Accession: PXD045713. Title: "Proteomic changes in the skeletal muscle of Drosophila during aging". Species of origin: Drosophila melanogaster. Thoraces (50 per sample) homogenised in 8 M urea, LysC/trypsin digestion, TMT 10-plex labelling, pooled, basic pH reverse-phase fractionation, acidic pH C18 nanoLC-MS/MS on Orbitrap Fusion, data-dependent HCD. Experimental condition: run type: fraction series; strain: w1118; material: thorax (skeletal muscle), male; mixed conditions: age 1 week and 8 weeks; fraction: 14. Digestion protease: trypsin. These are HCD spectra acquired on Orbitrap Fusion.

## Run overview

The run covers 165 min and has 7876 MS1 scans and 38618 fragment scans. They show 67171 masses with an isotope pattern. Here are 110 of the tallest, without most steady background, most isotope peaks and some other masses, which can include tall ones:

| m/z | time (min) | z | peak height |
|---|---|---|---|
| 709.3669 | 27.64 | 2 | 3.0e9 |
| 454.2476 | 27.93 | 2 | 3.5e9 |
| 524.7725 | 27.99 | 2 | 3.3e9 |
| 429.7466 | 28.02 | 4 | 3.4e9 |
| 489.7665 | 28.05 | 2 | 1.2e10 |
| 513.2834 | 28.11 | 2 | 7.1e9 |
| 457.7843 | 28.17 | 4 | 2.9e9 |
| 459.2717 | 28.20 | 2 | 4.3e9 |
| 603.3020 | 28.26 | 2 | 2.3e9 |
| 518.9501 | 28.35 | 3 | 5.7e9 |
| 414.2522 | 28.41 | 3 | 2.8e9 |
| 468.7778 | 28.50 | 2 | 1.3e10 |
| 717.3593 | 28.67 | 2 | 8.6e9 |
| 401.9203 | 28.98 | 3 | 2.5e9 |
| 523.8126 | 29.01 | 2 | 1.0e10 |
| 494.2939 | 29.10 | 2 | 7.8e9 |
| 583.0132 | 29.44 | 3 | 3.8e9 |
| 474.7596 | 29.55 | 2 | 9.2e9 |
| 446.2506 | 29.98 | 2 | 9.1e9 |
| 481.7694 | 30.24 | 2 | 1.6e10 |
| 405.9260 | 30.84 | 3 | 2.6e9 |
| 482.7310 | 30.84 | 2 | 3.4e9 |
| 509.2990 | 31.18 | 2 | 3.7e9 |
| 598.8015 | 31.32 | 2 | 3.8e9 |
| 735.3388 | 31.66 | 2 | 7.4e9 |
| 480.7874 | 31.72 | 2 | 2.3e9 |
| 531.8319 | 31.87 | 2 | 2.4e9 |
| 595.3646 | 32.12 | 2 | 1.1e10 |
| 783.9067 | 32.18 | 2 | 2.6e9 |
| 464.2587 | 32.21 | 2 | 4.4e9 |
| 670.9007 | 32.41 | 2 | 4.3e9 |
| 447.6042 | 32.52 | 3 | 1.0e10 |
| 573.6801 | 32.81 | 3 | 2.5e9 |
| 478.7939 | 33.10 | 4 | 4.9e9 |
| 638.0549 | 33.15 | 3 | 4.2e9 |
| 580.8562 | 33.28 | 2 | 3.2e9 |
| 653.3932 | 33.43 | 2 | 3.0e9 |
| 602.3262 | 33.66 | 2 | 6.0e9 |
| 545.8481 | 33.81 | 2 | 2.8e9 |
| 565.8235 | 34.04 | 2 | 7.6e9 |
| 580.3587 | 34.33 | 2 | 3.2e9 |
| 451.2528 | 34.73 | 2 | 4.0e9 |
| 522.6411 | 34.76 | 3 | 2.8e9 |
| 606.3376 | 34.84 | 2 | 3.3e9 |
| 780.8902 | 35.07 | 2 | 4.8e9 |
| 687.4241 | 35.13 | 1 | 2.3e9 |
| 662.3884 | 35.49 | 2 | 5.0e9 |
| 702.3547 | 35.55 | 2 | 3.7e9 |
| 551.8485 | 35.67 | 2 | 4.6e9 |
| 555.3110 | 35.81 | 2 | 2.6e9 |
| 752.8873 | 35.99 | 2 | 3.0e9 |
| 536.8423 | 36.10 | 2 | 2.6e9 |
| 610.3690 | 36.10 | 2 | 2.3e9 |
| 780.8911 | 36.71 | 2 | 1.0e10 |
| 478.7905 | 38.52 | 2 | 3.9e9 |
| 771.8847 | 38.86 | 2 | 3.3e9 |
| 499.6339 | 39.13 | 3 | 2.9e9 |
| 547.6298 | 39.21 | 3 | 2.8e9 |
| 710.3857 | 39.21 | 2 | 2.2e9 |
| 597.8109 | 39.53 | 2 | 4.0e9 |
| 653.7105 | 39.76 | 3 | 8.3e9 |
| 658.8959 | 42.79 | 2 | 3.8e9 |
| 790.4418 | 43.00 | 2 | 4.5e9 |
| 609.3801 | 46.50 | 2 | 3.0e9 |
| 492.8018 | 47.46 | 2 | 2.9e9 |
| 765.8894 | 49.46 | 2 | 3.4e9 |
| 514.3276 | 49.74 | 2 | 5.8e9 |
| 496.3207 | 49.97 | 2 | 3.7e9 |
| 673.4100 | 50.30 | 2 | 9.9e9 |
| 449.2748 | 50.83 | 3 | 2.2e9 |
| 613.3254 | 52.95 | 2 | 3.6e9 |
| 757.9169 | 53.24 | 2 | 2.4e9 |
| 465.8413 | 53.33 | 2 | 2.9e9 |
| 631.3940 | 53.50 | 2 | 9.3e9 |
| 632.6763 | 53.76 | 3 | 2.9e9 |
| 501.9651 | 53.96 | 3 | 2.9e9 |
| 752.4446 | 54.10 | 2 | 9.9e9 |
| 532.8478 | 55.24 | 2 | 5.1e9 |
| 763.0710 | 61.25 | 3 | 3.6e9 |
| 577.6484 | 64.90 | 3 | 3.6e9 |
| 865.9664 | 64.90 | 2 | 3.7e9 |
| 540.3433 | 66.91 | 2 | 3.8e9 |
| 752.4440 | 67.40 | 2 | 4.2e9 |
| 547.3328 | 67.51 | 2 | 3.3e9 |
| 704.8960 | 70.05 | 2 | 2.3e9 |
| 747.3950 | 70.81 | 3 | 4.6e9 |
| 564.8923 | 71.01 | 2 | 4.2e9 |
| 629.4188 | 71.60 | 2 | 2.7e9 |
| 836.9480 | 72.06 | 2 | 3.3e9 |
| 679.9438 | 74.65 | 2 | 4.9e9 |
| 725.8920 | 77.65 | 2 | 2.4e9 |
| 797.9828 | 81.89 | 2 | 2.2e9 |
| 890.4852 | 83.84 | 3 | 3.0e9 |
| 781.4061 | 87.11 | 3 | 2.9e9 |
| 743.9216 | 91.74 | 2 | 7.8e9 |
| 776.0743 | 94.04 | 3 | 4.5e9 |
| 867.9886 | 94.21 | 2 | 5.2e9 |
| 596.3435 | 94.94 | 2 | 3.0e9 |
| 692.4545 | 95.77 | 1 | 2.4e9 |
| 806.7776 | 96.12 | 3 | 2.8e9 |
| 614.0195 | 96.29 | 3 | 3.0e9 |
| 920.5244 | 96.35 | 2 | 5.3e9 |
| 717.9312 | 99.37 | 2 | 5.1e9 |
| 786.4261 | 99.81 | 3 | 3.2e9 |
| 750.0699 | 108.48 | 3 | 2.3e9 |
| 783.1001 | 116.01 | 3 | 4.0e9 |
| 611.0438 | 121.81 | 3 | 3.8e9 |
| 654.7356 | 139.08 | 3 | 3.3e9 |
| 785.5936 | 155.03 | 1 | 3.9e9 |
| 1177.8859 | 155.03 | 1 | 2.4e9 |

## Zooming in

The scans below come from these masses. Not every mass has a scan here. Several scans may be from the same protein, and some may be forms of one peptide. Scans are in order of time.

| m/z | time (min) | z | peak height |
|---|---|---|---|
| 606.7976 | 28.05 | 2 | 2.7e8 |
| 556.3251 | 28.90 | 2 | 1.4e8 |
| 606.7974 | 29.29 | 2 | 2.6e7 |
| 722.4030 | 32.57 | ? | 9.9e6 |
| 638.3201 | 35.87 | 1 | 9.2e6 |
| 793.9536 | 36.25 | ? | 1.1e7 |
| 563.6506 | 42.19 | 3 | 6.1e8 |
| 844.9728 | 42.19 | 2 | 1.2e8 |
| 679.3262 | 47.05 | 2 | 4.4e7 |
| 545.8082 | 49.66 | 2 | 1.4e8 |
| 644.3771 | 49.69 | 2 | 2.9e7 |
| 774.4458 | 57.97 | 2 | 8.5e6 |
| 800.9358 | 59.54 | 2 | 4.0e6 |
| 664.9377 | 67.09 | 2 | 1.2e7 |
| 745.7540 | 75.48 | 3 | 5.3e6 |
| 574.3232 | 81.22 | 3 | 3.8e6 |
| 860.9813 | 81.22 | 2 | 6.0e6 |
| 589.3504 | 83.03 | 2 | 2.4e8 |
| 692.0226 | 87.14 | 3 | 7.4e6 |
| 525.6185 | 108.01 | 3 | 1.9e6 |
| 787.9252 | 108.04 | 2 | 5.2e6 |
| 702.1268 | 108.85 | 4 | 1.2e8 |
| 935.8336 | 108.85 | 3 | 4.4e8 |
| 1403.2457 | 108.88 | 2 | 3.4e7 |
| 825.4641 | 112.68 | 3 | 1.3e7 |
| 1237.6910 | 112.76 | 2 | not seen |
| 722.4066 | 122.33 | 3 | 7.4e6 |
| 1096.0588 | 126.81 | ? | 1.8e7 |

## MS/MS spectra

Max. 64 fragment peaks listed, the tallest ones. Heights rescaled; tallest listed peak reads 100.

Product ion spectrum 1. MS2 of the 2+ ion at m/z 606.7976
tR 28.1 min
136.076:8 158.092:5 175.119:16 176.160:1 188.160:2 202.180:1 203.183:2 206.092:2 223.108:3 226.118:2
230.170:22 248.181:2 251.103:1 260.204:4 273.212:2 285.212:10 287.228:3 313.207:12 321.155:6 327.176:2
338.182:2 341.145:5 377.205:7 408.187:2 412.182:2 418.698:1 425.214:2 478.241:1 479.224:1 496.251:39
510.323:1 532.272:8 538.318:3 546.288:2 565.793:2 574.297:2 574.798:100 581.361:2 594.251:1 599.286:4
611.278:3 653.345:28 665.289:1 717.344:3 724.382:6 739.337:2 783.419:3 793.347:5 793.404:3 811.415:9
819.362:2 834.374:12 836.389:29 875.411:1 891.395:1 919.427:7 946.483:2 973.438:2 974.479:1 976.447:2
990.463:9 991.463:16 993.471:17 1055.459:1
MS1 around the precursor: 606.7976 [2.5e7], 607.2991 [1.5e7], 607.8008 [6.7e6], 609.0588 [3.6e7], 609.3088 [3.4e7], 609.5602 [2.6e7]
Labelled peaks: y1 175.119; y2 338.182; y3 425.214; y4 496.251; y5 611.278; y6 739.337; y7 836.389; y7++ 418.698; b1 377.205; b4 717.344; b6 875.411; y1-NH3 158.092; y2-NH3 321.155; y3-NH3 408.187; y4-H2O 478.241; y4-NH3 479.224; y5-NH3 594.251; y7-NH3 819.362; b3-CH4SO 538.318; b4-CH4SO 653.345; b5-CH4SO 724.382; b6-CH4SO 811.415; b7-CH4SO 974.479; precursor-CH4SO++ 574.798; int. PQD 341.145; int. PQDA 412.182; immonium Y 136.076; tag ion 230.170
ID: [TMT6plex]-M[Oxidation]PQDASYR
Probability: 99%
Other candidates: none

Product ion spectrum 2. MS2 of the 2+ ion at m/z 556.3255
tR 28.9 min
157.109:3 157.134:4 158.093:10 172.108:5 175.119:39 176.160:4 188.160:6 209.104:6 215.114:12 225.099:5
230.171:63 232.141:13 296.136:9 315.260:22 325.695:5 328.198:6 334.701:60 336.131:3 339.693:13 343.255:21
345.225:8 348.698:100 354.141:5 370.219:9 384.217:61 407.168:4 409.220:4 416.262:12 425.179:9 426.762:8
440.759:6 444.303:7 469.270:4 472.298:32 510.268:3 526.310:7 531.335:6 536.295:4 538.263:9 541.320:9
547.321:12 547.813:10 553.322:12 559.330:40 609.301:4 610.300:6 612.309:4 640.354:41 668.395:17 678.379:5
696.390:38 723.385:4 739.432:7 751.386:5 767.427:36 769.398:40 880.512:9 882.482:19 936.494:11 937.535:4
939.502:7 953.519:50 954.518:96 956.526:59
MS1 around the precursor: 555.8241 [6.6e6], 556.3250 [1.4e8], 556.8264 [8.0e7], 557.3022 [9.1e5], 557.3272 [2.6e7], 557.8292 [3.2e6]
Labelled peaks: y1 175.119; y2 232.141; y3 345.225; y4 416.262; y5 553.322; y6 640.354; y7 769.398; b1 343.255; b2 472.298; b3 559.330; b4 696.390; b4++ 348.698; b5 767.427; b5++ 384.217; b6 880.512; b6++ 440.759; b7 937.535; b7++ 469.270; y1-H2O 157.109; y1-NH3 158.093; y2-NH3 215.114; y3-NH3 328.198; y5-NH3 536.295; y7-H2O 751.386; b3-H2O 541.320; b4-H2O 678.379; b4-H2O++ 339.693; a1 315.260; a2 444.303; a3 531.335; a4 668.395; a5 739.432; precursor-H2O++ 547.321; precursor-NH3++ 547.813; int. HA 209.104; int. SH 225.099; int. SHA 296.136; int. ESH-H2O 336.131; int. ESH 354.141; int. SHAI 409.220; int. ESHA 425.179; tag ion 230.171
ID: [TMT6plex]-IESHAIGR
Probability: 99%
Other candidates: none

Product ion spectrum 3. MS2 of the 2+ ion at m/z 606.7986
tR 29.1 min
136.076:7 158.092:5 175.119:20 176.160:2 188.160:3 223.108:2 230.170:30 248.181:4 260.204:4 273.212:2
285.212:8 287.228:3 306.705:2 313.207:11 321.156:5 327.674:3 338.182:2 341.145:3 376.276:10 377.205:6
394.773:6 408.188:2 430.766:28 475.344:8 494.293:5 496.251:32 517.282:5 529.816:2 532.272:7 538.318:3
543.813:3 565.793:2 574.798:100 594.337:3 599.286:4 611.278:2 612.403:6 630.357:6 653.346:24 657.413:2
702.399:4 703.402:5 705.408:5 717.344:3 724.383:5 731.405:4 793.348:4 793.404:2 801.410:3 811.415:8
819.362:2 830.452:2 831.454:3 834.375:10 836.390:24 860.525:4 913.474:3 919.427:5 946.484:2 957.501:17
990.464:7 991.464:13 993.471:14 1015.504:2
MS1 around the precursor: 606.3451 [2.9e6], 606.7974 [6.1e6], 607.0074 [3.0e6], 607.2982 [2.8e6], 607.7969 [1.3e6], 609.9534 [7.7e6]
Same precursor as scan 1. Shared peaks include scan 1's b1, b4, y1, y2, y4, y5 and y7.
Labelled peaks: y1 175.119; y2 338.182; y4 496.251; y5 611.278; y7 836.390; b1 377.205; b4 717.344; y1-NH3 158.092; y2-NH3 321.156; y3-NH3 408.188; y7-NH3 819.362; b3-CH4SO 538.318; b4-CH4SO 653.346; b5-CH4SO 724.383; b6-CH4SO 811.415; precursor-CH4SO++ 574.798; int. PQD 341.145; immonium Y 136.076; tag ion 230.170
ID: [TMT6plex]-M[Oxidation]PQDASYR
Probability: 99%
Other candidates: none
Further peaks fit a co-eluting peptide: [TMT6plex]-DATHFVDGHHVK[TMT6plex] (3+, m/z 607.67): y1 376.276; y2 475.344; b3 517.282; y3 612.403; b5 801.410; b7 1015.504

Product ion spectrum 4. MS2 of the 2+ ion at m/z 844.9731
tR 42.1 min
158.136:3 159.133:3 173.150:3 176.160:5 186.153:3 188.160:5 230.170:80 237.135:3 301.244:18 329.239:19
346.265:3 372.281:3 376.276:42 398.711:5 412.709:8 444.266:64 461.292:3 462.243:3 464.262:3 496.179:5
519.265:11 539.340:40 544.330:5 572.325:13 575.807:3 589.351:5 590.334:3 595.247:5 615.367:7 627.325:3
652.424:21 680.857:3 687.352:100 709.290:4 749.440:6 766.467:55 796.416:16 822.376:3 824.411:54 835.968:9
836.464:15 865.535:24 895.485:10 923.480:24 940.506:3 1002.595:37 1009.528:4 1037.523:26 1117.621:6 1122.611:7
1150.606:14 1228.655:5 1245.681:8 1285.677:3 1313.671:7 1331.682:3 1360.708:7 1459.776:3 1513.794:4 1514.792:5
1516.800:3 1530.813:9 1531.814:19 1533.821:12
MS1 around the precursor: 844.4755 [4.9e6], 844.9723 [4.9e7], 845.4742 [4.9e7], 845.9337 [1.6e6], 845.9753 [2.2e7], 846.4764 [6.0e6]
Labelled peaks: y1 376.276; y2 539.340; y3 652.424; y4 766.467; y5 865.535; y6 1002.595; y7 1117.621; y8 1245.681; y9 1360.708; y9++ 680.857; b1 329.239; b2 444.266; b3 572.325; b4 687.352; b5 824.411; b5++ 412.709; b6 923.480; b6++ 462.243; b7 1037.523; b7++ 519.265; b8 1150.606; b8++ 575.807; b9 1313.671; y4-NH3 749.440; y8-NH3 1228.655; a1 301.244; a3 544.330; a5 796.416; a6 895.485; a7 1009.528; a8 1122.611; a9 1285.677; precursor-H2O++ 835.968; precursor-NH3++ 836.464; int. HV 237.135; int. HVNL 464.262; int. DQDH 496.179; tag ion 230.170
ID: [TMT6plex]-VDQDHVNLYK[TMT6plex]
Probability: 99%
Other candidates: none

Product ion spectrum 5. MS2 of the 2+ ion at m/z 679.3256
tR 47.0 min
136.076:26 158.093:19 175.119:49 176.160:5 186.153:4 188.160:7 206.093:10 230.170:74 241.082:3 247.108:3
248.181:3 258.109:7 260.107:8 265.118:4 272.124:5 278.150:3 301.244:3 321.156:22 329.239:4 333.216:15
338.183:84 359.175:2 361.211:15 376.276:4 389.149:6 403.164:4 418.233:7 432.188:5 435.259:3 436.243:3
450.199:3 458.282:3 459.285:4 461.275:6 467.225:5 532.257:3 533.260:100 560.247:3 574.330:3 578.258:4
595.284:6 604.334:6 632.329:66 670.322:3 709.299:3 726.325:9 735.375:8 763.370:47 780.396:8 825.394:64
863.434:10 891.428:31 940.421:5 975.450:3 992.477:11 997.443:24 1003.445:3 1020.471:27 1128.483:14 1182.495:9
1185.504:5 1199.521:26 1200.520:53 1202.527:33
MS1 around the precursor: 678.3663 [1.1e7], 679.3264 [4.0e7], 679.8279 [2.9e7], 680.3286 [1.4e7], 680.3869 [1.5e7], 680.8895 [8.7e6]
Labelled peaks: y1 175.119; y2 338.183; y3 467.225; y4 595.284; y5 726.325; y6 825.394; y7 940.421; y8 997.443; b1 361.211; b2 418.233; b3 533.260; b4 632.329; b5 763.370; b6 891.428; b7 1020.471; y1-NH3 158.093; y2-NH3 321.156; y3-NH3 450.199; y4-NH3 578.258; y5-NH3 709.299; b7-NH3 1003.445; a1 333.216; a4 604.334; a5 735.375; a6 863.434; a7 992.477; precursor-H2O++ 670.322; int. QE 258.109; int. MQ 260.107; int. GDV 272.124; int. VMQ 359.175; int. MQE 389.149; int. GDVM 403.164; immonium Y 136.076; tag ion 230.170
ID: [TMT6plex]-MGDVMQEYR
Probability: 99%
Other candidates: none

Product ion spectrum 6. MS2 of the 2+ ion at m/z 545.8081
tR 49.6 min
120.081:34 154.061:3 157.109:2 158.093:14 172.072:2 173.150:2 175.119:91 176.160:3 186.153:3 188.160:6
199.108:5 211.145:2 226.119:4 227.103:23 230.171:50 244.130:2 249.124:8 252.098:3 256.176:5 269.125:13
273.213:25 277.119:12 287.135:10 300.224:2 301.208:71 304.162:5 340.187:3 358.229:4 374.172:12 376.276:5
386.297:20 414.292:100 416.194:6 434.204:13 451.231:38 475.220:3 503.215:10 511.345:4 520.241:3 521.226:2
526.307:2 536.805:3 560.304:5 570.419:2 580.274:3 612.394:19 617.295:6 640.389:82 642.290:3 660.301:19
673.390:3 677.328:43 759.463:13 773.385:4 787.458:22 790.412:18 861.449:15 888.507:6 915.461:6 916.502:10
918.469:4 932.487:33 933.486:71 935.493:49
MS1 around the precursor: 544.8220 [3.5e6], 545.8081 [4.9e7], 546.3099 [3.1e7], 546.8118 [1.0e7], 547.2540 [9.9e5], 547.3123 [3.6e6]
Labelled peaks: y1 175.119; y2 304.162; y3 451.231; y4 580.274; y5 677.328; y6 790.412; b1 301.208; b2 414.292; b3 511.345; b4 640.389; b5 787.458; b6 916.502; y1-H2O 157.109; y1-NH3 158.093; y2-NH3 287.135; y3-NH3 434.204; y5-NH3 660.301; y6-NH3 773.385; a1 273.213; a2 386.297; a4 612.394; a5 759.463; a6 888.507; precursor-H2O++ 536.805; int. PE-CO 199.108; int. LP 211.145; int. PE 227.103; int. EF-CO 249.124; int. EF 277.119; int. LPE 340.187; int. PEF 374.172; int. PEFE 503.215; immonium F 120.081; tag ion 230.171
ID: [TMT6plex]-ALPEFER
Probability: 99%
Other candidates: none

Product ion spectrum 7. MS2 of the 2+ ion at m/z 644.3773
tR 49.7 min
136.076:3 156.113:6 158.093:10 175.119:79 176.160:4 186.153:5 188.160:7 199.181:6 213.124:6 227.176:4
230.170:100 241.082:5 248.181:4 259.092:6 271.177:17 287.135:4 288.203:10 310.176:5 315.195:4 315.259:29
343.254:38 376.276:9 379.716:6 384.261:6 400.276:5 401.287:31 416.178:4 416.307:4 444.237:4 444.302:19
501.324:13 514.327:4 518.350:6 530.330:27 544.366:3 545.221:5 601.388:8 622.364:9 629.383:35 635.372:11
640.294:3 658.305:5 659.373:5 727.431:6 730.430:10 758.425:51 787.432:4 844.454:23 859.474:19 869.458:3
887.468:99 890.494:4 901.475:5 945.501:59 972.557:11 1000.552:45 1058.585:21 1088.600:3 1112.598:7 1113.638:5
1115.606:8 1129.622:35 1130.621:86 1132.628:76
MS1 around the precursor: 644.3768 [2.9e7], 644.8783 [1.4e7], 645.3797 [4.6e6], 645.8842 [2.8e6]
Labelled peaks: y1 175.119; y2 288.203; y3 401.287; y4 530.330; y5 659.373; y6 787.432; y7 844.454; y8 945.501; b1 343.254; b2 444.302; b3 501.324; b4 629.383; b5 758.425; b6 887.468; b7 1000.552; b8 1113.638; y1-NH3 158.093; y2-NH3 271.177; y3-NH3 384.261; b6-H2O 869.458; a1 315.259; a2 416.307; a4 601.388; a5 730.430; a6 859.474; a7 972.557; precursor-H2O++ 635.372; int. LI-CO 199.181; int. LI 227.176; int. EE-H2O 241.082; int. EE 259.092; int. TGQ 287.135; int. TGQE 416.178; tag ion 230.170
ID: [TMT6plex]-LTGQEELIR
Probability: 99%
Other candidates: none

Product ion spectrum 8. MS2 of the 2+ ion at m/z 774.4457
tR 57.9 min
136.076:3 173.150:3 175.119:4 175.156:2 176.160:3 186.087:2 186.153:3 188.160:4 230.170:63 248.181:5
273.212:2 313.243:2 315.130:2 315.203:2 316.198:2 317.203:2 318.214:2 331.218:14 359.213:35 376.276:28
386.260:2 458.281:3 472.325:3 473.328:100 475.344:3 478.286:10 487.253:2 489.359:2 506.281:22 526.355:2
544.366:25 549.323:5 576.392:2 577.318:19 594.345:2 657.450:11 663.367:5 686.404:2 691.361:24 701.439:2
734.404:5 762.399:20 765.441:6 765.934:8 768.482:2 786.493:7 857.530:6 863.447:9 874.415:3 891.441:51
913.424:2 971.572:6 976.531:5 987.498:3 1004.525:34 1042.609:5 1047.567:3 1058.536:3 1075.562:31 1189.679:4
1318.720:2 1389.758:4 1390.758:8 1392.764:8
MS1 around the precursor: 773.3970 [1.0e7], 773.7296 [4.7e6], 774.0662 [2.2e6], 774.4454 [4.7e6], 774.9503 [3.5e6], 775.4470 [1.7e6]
Labelled peaks: y1 376.276; y2 473.328; y3 544.366; y4 657.450; y5 786.493; y6 857.530; y7 971.572; y8 1042.609; y9 1189.679; b1 359.213; b2 506.281; b3 577.318; b4 691.361; b5 762.399; b6 891.441; b7 1004.525; b8 1075.562; y3-H2O 526.355; y5-H2O 768.482; b6-NH3 874.415; b7-NH3 987.498; b8-NH3 1058.536; a1 331.218; a2 478.286; a3 549.323; a4 663.367; a5 734.404; a6 863.447; a7 976.531; a8 1047.567; precursor-H2O++ 765.441; precursor-NH3++ 765.934; int. AN 186.087; int. NAE 315.130; tag ion 230.170
ID: [TMT6plex]-EFANAELAPK[TMT6plex]
Probability: 99%
Other candidates: none

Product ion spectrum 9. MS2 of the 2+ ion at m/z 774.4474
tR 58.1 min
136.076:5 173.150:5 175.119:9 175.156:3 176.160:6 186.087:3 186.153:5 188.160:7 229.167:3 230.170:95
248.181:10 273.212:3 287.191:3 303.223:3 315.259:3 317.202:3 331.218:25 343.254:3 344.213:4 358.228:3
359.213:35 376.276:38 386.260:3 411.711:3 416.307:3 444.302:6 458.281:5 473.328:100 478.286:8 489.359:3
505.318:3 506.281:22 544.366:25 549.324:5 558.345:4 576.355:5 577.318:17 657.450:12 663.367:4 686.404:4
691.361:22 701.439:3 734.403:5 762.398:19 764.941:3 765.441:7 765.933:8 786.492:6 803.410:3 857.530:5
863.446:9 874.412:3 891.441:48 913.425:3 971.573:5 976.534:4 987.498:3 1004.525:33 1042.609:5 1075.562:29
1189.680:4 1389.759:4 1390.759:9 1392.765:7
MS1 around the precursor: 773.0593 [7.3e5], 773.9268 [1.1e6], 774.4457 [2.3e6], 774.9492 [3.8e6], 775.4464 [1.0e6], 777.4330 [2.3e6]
The same precursor as scan 8 and at about the same time. Recurring here: scan 8's y2, y3, y4, y5, y6, y7, y8 and y9.
Labelled peaks: y1 376.276; y2 473.328; y3 544.366; y4 657.450; y5 786.492; y6 857.530; y7 971.573; y8 1042.609; y9 1189.680; b1 359.213; b2 506.281; b3 577.318; b4 691.361; b5 762.398; b6 891.441; b7 1004.525; b8 1075.562; b6-NH3 874.412; b7-NH3 987.498; a1 331.218; a2 478.286; a3 549.324; a4 663.367; a5 734.403; a6 863.446; a7 976.534; precursor-H2O++ 765.441; precursor-NH3++ 765.933; int. AN 186.087; tag ion 230.170
ID: [TMT6plex]-EFANAELAPK[TMT6plex]
Probability: 99%
Other candidates: none

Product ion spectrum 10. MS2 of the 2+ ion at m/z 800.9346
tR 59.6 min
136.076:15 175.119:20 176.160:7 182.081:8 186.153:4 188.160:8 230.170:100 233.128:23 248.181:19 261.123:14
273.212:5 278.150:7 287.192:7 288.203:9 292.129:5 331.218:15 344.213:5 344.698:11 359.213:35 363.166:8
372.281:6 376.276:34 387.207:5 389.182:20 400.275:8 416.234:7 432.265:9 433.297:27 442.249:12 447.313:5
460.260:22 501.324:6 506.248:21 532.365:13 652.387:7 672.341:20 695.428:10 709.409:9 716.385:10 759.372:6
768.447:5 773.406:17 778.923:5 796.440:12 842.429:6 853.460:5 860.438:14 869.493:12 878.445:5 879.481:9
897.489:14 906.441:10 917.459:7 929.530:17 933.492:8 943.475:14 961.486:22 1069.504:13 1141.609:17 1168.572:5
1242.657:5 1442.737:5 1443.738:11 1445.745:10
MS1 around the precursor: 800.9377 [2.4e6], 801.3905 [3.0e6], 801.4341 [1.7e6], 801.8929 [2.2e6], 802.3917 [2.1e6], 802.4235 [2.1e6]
Labelled peaks: y1 376.276; y2 433.297; y3 532.365; y4 695.428; y6 929.530; y8 1141.609; y9 1242.657; b1 359.213; b2 460.260; b4 672.341; b5 759.372; b6 906.441; b7 1069.504; b8 1168.572; b2-H2O 442.249; a1 331.218; a2 432.265; a6 878.445; immonium Y 136.076; tag ion 230.170
ID: [TMT6plex]-ETPDSFYVGK[TMT6plex]
Probability: 99%
Other candidates: none

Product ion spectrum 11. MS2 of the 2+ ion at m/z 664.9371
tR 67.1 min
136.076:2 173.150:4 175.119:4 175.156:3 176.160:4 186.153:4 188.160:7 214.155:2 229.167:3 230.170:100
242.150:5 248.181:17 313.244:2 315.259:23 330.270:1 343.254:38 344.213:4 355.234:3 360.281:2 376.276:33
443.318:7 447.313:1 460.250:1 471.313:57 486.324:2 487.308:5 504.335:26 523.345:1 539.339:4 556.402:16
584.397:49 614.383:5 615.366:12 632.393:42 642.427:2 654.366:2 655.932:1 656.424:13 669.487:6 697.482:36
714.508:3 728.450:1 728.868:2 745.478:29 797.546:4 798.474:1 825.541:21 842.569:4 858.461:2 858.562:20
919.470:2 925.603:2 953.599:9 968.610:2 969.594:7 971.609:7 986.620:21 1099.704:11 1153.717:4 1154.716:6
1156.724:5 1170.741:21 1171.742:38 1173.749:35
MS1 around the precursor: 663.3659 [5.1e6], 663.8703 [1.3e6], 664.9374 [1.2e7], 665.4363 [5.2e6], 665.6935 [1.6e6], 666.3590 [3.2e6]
Labelled peaks: y1 376.276; y2 504.335; y3 632.393; y4 745.478; y5 858.562; y6 986.620; b1 343.254; b2 471.313; b3 584.397; b4 697.482; b5 825.541; b6 953.599; y2-H2O 486.324; y2-NH3 487.308; y3-H2O 614.383; y3-NH3 615.366; y4-NH3 728.450; y6-NH3 969.594; a1 315.259; a2 443.318; a3 556.402; a4 669.487; a5 797.546; a6 925.603; precursor-H2O++ 655.932; precursor-NH3++ 656.424; int. QL-CO 214.155; int. QL 242.150; int. QLI 355.234; tag ion 230.170
ID: [TMT6plex]-LQLIQQK[TMT6plex]
Probability: 99%
Other candidates: none

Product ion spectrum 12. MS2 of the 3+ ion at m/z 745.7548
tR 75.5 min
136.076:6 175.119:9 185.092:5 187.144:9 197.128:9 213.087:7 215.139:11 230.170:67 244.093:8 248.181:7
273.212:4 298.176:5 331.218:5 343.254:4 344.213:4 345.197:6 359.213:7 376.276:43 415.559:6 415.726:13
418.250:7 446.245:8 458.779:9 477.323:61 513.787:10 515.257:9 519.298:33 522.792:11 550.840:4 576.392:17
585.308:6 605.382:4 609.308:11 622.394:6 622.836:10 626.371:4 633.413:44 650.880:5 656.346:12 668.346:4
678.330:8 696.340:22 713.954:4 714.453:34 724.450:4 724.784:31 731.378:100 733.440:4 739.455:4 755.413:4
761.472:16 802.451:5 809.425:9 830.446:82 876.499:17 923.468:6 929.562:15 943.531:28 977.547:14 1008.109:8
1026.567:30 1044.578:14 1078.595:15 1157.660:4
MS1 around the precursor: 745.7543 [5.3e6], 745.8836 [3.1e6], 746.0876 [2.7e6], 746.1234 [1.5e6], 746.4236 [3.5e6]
Labelled peaks: y1 376.276; y2 477.323; y3 576.392; y4 633.413; y5 761.472; y6 876.499; y7 977.547; y8 1078.595; b2 418.250; b3 519.298; b5 731.378; b6 830.446; b7 943.531; b8 1044.578; b9 1157.660; b8-H2O 1026.567; a6 802.451; int. PD-CO 185.092; int. IT-CO 187.144; int. IT-H2O 197.128; int. PD 213.087; int. IT 215.139; int. DQ 244.093; tag ion 230.170
ID: [TMT6plex]-STTPDVITITTDQGVTK[TMT6plex]
Probability: 99%
Other candidates: none

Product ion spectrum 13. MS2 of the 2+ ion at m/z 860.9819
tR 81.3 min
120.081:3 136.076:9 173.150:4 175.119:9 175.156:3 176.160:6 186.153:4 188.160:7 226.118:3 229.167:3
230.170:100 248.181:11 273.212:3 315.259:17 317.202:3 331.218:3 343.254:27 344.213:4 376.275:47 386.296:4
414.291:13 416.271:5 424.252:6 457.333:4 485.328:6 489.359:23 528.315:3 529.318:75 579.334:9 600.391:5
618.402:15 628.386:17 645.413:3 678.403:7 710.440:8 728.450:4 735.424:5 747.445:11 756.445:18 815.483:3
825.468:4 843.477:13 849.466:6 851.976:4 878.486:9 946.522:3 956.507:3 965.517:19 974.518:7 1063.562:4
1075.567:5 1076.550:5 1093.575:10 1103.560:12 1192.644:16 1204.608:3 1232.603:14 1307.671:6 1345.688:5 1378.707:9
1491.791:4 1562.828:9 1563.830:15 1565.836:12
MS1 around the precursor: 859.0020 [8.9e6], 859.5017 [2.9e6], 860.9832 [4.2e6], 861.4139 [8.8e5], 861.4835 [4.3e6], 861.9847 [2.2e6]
Labelled peaks: y1 376.275; y2 489.359; y3 618.402; y4 747.445; y5 878.486; y6 965.517; y7 1093.575; y8 1192.644; y9 1307.671; y10 1378.707; b1 343.254; b2 414.291; b3 529.318; b4 628.386; b5 756.445; b6 843.477; b7 974.518; b8 1103.560; b9 1232.603; b10 1345.688; y3-H2O 600.391; y7-H2O 1075.567; y7-NH3 1076.550; b6-H2O 825.468; b7-H2O 956.507; a1 315.259; a2 386.296; a5 728.450; a6 815.483; a7 946.522; a9 1204.608; precursor-H2O++ 851.976; tag ion 230.170
ID: [TMT6plex]-LADVQSMEELK[TMT6plex]
Probability: 99%
Other candidates: none

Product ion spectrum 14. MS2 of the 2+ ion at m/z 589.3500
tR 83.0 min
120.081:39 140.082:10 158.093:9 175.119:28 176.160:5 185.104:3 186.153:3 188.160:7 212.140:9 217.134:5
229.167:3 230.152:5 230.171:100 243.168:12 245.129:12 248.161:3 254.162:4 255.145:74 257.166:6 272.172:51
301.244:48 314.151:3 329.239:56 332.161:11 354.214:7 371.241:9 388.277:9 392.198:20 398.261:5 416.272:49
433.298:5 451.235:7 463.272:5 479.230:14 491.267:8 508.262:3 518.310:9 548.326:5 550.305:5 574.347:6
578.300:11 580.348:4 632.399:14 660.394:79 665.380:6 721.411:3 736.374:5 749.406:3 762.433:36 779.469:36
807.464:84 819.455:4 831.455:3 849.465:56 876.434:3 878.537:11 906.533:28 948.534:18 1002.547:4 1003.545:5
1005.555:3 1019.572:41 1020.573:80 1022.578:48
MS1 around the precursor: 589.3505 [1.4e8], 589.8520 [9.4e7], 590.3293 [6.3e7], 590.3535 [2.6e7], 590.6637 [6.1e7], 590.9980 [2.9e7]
Labelled peaks: y1 175.119; y2 272.172; y3 371.241; y4 518.310; y5 665.380; y6 762.433; y7 849.465; b1 329.239; b2 416.272; b4 660.394; b5 807.464; b6 906.533; y1-NH3 158.093; y2-H2O 254.162; y2-NH3 255.145; y3-NH3 354.214; y7-H2O 831.455; b2-H2O 398.261; a1 301.244; a2 388.277; a4 632.399; a5 779.469; a6 878.537; precursor-H2O++ 580.348; int. PF-CO 217.134; int. PF 245.129; int. SPF-H2O 314.151; int. SPF 332.161; int. PFF 392.198; int. SPFF 479.230; int. PFFV 491.267; immonium F 120.081; tag ion 230.171
ID: [TMT6plex]-VSPFFVPR
Probability: 99%
Other candidates: none

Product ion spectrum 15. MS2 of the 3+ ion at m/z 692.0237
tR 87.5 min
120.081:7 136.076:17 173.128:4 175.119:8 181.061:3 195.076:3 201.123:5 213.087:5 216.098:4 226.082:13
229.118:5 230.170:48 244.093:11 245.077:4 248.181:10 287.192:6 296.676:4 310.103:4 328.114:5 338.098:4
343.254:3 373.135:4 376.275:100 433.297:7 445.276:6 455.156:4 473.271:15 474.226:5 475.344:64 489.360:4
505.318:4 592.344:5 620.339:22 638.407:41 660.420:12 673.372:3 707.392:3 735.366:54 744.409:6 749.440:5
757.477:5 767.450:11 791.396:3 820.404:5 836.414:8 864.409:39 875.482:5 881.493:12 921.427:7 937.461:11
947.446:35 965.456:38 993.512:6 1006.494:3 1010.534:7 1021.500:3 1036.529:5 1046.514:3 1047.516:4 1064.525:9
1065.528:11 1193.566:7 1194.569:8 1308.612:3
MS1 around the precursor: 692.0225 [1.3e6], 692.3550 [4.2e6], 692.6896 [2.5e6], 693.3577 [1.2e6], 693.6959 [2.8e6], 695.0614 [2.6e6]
Labelled peaks: y1 376.275; y2 475.344; y3 638.407; y4 767.450; y5 881.493; y6 1010.534; b1 287.192; b2 473.271; b3 620.339; b4 735.366; b5 864.409; b6 965.456; b7 1064.525; b8 1193.566; y4-H2O 749.440; y6-NH3 993.512; b6-H2O 947.446; b7-H2O 1046.514; a2 445.276; a3 592.344; a5 836.414; a6 937.461; a7 1036.529; int. TV-CO 173.128; int. TV 201.123; int. EN-CO 216.098; int. EN-H2O 226.082; int. VE 229.118; int. EN 244.093; int. DE 245.077; int. ENE 373.135; immonium F 120.081; immonium Y 136.076; tag ion 230.170; b7-H2O M+1 1047.516; b7 M+1 1065.528; b8 M+1 1194.569
ID: [TMT6plex]-GWFDETVENEYVK[TMT6plex]
Probability: 99%
Other candidates: none

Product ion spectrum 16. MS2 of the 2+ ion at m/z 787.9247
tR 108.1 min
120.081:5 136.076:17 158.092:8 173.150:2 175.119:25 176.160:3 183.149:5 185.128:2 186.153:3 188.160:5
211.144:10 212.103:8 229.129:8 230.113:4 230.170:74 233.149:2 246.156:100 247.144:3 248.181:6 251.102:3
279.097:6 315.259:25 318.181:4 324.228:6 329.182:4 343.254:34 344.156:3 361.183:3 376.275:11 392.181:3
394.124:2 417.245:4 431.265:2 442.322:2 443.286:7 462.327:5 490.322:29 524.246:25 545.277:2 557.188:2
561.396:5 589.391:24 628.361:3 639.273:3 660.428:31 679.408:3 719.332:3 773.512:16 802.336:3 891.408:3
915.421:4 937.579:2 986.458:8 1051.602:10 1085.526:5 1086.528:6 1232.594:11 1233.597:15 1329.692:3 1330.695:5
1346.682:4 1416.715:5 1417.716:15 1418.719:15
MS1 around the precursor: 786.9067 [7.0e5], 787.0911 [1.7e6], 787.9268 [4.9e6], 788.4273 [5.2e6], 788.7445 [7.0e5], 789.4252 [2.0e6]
Labelled peaks: y1 175.119; y2 246.156; y3 361.183; y4 524.246; y5 639.273; y6 802.336; y7 915.421; y8 986.458; y9 1085.526; y10 1232.594; b1 343.254; b2 490.322; b3 589.391; b4 660.428; b5 773.512; b7 1051.602; b9 1329.692; y1-NH3 158.092; y2-NH3 229.129; y3-NH3 344.156; a1 315.259; a2 462.327; a3 561.396; int. AL 185.128; int. FV 247.144; int. YD-CO 251.102; int. YD 279.097; int. FVA 318.181; int. LYD 392.181; int. DYD 394.124; int. FVAL 431.265; int. YDYD 557.188; immonium F 120.081; immonium Y 136.076; tag ion 230.170; y9 M+1 1086.528; y10 M+1 1233.597; b9 M+1 1330.695
ID: [TMT6plex]-IFVALYDYDAR
Probability: 99%
Other candidates: none

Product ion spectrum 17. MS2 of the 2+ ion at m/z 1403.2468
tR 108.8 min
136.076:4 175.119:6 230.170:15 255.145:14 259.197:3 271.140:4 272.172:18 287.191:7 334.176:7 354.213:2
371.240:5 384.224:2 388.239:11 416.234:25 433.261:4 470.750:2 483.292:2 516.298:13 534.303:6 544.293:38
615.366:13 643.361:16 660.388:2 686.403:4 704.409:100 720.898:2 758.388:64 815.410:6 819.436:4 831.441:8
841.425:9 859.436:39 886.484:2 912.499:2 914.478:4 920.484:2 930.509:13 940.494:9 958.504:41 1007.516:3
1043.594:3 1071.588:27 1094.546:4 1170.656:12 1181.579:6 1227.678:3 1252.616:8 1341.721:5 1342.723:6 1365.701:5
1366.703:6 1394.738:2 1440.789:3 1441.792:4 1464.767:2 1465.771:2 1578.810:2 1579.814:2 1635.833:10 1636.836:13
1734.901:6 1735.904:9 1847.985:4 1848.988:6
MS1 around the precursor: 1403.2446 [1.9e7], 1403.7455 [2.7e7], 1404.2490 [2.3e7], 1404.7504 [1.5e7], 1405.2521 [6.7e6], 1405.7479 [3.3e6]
Labelled peaks: y1 175.119; y2 272.172; y3 371.240; y4 534.303; y6 704.409; y7 819.436; y8 920.484; y9 1007.516; y10 1094.546; y11 1181.579; y12 1252.616; y13 1365.701; y14 1464.767; y15 1578.810; y16 1635.833; y17 1734.901; y18 1847.985; b1 287.191; b2 416.234; b3 544.293; b4 643.361; b5 758.388; b6 859.436; b7 958.504; b8 1071.588; b9 1170.656; b10 1227.678; b11 1341.721; b12 1440.789; y2-NH3 255.145; y3-NH3 354.213; b6-H2O 841.425; b7-H2O 940.494; a1 259.197; a2 388.239; a3 516.298; a4 615.366; a6 831.441; a7 930.509; a8 1043.594; precursor-NH3++ 1394.738; int. VGN 271.140; int. GIY 334.176; int. IVGN 384.224; immonium Y 136.076; tag ion 230.170; b11 M+1 1342.723; y13 M+1 1366.703; b12 M+1 1441.792; y14 M+1 1465.771; y15 M+1 1579.814; y16 M+1 1636.836; y17 M+1 1735.904; y18 M+1 1848.988
ID: [TMT6plex]-GEQVDTVIVGNVIASSSTDGIYVPR
Probability: 99%
Other candidates: none

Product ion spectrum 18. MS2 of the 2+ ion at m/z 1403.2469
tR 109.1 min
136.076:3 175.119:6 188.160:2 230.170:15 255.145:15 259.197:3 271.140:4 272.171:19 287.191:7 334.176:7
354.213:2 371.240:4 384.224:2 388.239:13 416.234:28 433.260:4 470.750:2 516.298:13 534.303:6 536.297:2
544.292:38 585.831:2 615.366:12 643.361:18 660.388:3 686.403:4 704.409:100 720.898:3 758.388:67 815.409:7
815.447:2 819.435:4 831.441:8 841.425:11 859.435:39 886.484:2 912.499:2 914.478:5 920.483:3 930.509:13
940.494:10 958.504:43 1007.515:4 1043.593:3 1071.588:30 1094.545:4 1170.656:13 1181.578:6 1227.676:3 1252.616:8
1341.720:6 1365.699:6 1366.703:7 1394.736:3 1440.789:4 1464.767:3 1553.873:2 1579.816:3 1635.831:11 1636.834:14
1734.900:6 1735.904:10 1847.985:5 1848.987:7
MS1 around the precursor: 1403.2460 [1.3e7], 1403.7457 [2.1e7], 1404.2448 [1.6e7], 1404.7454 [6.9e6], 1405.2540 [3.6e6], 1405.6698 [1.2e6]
Same precursor as scan 17 and at about the same time. Recurring here: that scan's y10, y11, y12, y13, y14, y16, y17 and y18.
Labelled peaks: y1 175.119; y2 272.171; y3 371.240; y4 534.303; y6 704.409; y7 819.435; y8 920.483; y9 1007.515; y10 1094.545; y11 1181.578; y12 1252.616; y13 1365.699; y14 1464.767; y16 1635.831; y17 1734.900; y18 1847.985; b1 287.191; b2 416.234; b3 544.292; b4 643.361; b5 758.388; b6 859.435; b7 958.504; b8 1071.588; b9 1170.656; b10 1227.676; b11 1341.720; b12 1440.789; b13 1553.873; y2-NH3 255.145; y3-NH3 354.213; b6-H2O 841.425; b7-H2O 940.494; a1 259.197; a2 388.239; a3 516.298; a4 615.366; a6 831.441; a7 930.509; a8 1043.593; precursor-NH3++ 1394.736; int. VGN 271.140; int. GIY 334.176; int. IVGN 384.224; immonium Y 136.076; tag ion 230.170; y13 M+1 1366.703; y16 M+1 1636.834; y17 M+1 1735.904; y18 M+1 1848.987
ID: [TMT6plex]-GEQVDTVIVGNVIASSSTDGIYVPR
Probability: 99%
Other candidates: none

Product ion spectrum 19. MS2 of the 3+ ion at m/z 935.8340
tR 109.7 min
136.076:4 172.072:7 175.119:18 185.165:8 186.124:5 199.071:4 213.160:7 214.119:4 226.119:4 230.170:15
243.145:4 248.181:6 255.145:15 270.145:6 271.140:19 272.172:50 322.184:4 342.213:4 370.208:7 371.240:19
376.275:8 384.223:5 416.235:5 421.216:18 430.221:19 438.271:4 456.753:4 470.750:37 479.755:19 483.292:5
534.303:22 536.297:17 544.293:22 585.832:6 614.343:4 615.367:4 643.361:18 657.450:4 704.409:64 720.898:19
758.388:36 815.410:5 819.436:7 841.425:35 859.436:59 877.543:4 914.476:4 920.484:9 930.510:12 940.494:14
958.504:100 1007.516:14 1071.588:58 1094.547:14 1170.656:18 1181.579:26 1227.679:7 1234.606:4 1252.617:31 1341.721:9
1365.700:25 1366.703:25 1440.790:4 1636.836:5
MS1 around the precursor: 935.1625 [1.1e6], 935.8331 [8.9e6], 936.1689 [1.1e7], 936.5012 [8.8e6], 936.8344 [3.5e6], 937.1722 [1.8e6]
The same neutral mass as scan 18, at another charge. Shared peaks include that scan's y6, y7, y8, y9, y10, y11, y12 and y13.
Labelled peaks: y1 175.119; y2 272.172; y3 371.240; y3++ 186.124; y4 534.303; y6 704.409; y7 819.436; y8 920.484; y9 1007.516; y10 1094.547; y11 1181.579; y12 1252.617; y13 1365.700; b2 416.235; b3 544.293; b4 643.361; b5 758.388; b6 859.436; b7 958.504; b8 1071.588; b9 1170.656; b10 1227.679; b11 1341.721; b12 1440.790; y2-NH3 255.145; y12-H2O 1234.606; b6-H2O 841.425; b7-H2O 940.494; a4 615.367; a7 930.510; int. GN 172.072; int. VI-CO 185.165; int. VI 213.160; int. NV 214.119; int. VGN 271.140; int. VGNV 370.208; int. IVGN 384.223; immonium Y 136.076; tag ion 230.170; y13 M+1 1366.703
ID: [TMT6plex]-GEQVDTVIVGNVIASSSTDGIYVPR
Probability: 99%
Other candidates: none

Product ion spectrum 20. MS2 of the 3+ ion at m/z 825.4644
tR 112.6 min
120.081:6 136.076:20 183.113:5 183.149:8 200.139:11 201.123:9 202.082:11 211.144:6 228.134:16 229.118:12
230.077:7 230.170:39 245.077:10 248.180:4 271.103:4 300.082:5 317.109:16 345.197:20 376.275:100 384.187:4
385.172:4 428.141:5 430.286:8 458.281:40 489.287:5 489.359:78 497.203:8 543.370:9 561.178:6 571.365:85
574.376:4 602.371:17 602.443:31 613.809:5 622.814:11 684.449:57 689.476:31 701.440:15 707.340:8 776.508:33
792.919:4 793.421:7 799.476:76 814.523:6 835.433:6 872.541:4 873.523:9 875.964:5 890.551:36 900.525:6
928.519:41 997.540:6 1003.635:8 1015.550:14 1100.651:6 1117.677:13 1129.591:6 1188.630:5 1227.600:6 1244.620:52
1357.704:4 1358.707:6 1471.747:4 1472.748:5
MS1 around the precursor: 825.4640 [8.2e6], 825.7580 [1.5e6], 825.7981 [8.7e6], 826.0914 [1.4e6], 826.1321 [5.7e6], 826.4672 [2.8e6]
Labelled peaks: y1 376.275; y2 489.359; y3 602.443; y4 689.476; y5 776.508; y6 890.551; y7 1003.635; y8 1117.677; b1 345.197; b2 458.281; b3 571.365; b4 684.449; b5 799.476; b6 928.519; b7 1015.550; b8 1129.591; b9 1244.620; b10 1357.704; b11 1471.747; y6-H2O 872.541; y6-NH3 873.523; y8-NH3 1100.651; b7-H2O 997.540; b9-NH3 1227.600; a2 430.286; a3 543.370; a6 900.525; int. SL-H2O 183.113; int. IN-CO 200.139; int. SL 201.123; int. SN 202.082; int. IN 228.134; int. LD 229.118; int. ND 230.077; int. DE 245.077; int. SND 317.109; tag ion 230.170; b10 M+1 1358.707; b11 M+1 1472.748
ID: [TMT6plex]-DLILDESNDINLNSSLIK[TMT6plex]
Probability: 99%
Other candidates: none

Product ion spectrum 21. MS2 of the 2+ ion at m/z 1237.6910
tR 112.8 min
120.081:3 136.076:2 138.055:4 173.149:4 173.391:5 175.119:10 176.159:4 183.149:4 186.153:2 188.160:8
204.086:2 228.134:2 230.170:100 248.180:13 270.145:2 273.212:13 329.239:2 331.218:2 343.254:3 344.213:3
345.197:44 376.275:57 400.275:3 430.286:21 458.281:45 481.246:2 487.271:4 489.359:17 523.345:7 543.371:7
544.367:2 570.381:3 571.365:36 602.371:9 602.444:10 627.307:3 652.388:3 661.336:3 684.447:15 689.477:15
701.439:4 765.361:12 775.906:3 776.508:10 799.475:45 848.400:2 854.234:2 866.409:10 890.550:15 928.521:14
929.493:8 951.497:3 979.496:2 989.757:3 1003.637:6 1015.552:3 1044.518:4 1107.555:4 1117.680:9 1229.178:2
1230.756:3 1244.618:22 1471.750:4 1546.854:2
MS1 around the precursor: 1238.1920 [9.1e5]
The same neutral mass as scan 20, in a different charge state and at about the same time. Shared peaks include scan 20's y1, y2, y3, y4, y5, y6, y7 and y8.
Labelled peaks: y1 376.275; y2 489.359; y3 602.444; y4 689.477; y5 776.508; y6 890.550; y7 1003.637; y8 1117.680; y9 1230.756; y12 1546.854; b1 345.197; b2 458.281; b3 571.365; b4 684.447; b5 799.475; b6 928.521; b7 1015.552; b9 1244.618; b11 1471.750; a2 430.286; a3 543.371; precursor-NH3++ 1229.178; int. IN 228.134; tag ion 230.170
ID: [TMT6plex]-DLILDESNDINLNSSLIK[TMT6plex]
Probability: 99%
Other candidates: none

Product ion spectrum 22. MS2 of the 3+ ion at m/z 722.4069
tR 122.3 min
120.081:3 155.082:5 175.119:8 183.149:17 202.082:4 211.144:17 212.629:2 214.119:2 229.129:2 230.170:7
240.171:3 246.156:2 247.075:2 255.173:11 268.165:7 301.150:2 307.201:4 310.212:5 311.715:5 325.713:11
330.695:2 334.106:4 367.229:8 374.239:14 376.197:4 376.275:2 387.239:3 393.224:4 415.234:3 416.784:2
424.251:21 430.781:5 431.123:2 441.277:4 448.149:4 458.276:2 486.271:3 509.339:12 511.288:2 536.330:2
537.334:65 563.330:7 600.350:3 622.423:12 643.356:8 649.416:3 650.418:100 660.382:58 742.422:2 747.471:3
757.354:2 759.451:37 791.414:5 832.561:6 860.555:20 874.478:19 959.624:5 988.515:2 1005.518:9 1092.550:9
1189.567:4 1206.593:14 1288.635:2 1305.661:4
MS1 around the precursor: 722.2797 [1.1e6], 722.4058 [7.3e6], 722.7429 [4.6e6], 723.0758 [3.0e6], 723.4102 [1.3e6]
Labelled peaks: y1 175.119; y2 246.156; y3 393.224; y5 563.330; y6 660.382; y6++ 330.695; y7 759.451; y8 874.478; y9 1005.518; y10 1092.550; y11 1206.593; y12 1305.661; b1 367.229; b2 424.251; b2++ 212.629; b3 537.334; b4 650.418; b4++ 325.713; b5 747.471; b5++ 374.239; b6 860.555; b6++ 430.781; b7 959.624; y2-NH3 229.129; y3-NH3 376.197; y6-NH3 643.356; y7-NH3 742.422; y11-NH3 1189.567; y12-NH3 1288.635; a3 509.339; a4 622.423; a6 832.561; int. PG 155.082; int. IP-CO 183.149; int. NS 202.082; int. IP 211.144; int. VN 214.119; int. MD 247.075; int. PGI 268.165; int. VNS 301.150; int. PLV 310.212; int. SMD 334.106; int. PGIF 415.234; int. NSMD 448.149; int. PGIFA 486.271; int. PLVNS 511.288; immonium F 120.081; tag ion 230.170
ID: [TMT6plex]-HGLIPLVNSMDVPGIFAR
Probability: 99%
Other candidates: none

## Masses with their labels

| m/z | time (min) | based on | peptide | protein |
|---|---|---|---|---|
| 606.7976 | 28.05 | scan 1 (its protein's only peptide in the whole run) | [TMT6plex]-M[Oxidation]PQDASYR | ND-13B (rests on one peptide) |
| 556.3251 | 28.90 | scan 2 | [TMT6plex]-IESHAIGR | beta-ketoacyl-[acyl-carrier-protein] synthase I (Q8IGI4) |
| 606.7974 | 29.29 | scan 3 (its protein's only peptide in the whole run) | [TMT6plex]-M[Oxidation]PQDASYR | ND-13B (rests on one peptide) |
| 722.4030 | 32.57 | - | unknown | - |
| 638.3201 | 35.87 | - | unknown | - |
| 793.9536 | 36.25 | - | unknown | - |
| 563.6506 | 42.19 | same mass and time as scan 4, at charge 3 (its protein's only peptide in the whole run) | [TMT6plex]-VDQDHVNLYK[TMT6plex] | IP04554p (Q4QPU9) (rests on one peptide) |
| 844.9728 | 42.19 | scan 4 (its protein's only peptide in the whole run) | [TMT6plex]-VDQDHVNLYK[TMT6plex] | IP04554p (Q4QPU9) (rests on one peptide) |
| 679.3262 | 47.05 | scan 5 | [TMT6plex]-MGDVMQEYR | IP11926p (Q9VBT2) |
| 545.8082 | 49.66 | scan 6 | [TMT6plex]-ALPEFER | IP11926p (Q9VBT2) |
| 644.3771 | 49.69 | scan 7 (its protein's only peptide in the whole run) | [TMT6plex]-LTGQEELIR | faf (rests on one peptide) |
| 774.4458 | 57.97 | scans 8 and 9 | [TMT6plex]-EFANAELAPK[TMT6plex] | Short-chain specific acyl-CoA dehydrogenase, mitochondrial (Q9VGC2) |
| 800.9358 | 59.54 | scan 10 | [TMT6plex]-ETPDSFYVGK[TMT6plex] | Spt6 |
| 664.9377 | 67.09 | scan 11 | [TMT6plex]-LQLIQQK[TMT6plex] | Short-chain specific acyl-CoA dehydrogenase, mitochondrial (Q9VGC2) |
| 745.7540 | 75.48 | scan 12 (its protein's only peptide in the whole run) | [TMT6plex]-STTPDVITITTDQGVTK[TMT6plex] | kis (rests on one peptide) |
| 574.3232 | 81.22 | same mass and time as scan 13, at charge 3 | [TMT6plex]-LADVQSMEELK[TMT6plex] | Spt6 |
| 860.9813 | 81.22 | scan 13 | [TMT6plex]-LADVQSMEELK[TMT6plex] | Spt6 |
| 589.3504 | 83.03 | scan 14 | [TMT6plex]-VSPFFVPR | beta-ketoacyl-[acyl-carrier-protein] synthase I (Q8IGI4) |
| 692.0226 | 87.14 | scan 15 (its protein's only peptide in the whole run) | [TMT6plex]-GWFDETVENEYVK[TMT6plex] | Bckdha (rests on one peptide) |
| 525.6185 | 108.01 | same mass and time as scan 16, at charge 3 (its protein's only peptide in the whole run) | [TMT6plex]-IFVALYDYDAR | Src42A (rests on one peptide) |
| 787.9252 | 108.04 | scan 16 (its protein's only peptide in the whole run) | [TMT6plex]-IFVALYDYDAR | Src42A (rests on one peptide) |
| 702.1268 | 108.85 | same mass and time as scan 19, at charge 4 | [TMT6plex]-GEQVDTVIVGNVIASSSTDGIYVPR | Acaa |
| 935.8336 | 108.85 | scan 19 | [TMT6plex]-GEQVDTVIVGNVIASSSTDGIYVPR | Acaa |
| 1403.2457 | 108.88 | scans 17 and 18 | [TMT6plex]-GEQVDTVIVGNVIASSSTDGIYVPR | Acaa |
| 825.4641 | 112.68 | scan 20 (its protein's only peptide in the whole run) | [TMT6plex]-DLILDESNDINLNSSLIK[TMT6plex] | NfI (rests on one peptide) |
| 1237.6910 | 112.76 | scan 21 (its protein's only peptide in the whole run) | [TMT6plex]-DLILDESNDINLNSSLIK[TMT6plex] | NfI (rests on one peptide) |
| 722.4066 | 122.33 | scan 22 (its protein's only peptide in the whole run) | [TMT6plex]-HGLIPLVNSMDVPGIFAR | GatA (rests on one peptide) |
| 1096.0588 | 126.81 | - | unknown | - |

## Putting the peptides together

- Scans 2 and 14: 2 peptides of beta-ketoacyl-[acyl-carrier-protein] synthase I (CG12170, Q8IGI4). These scans cover residues 162-169 and 347-354 of its 447 residues.
- Scans 5 and 6: 2 peptides of IP11926p (Dmel\CG11893, Q9VBT2). These scans cover residues 110-116 and 244-252 of its 416 residues.
- Scans 8, 9 and 11: 2 peptides of Short-chain specific acyl-CoA dehydrogenase, mitochondrial (Dmel\CG4860, Q9VGC2). These scans cover residues 50-59 and 309-315 of its 415 residues.
- Scans 10 and 13: 2 peptides of Transcription elongation factor SPT6 (Spt6, Q9W420). These scans cover residues 441-451 and 1158-1167 of its 1831 residues.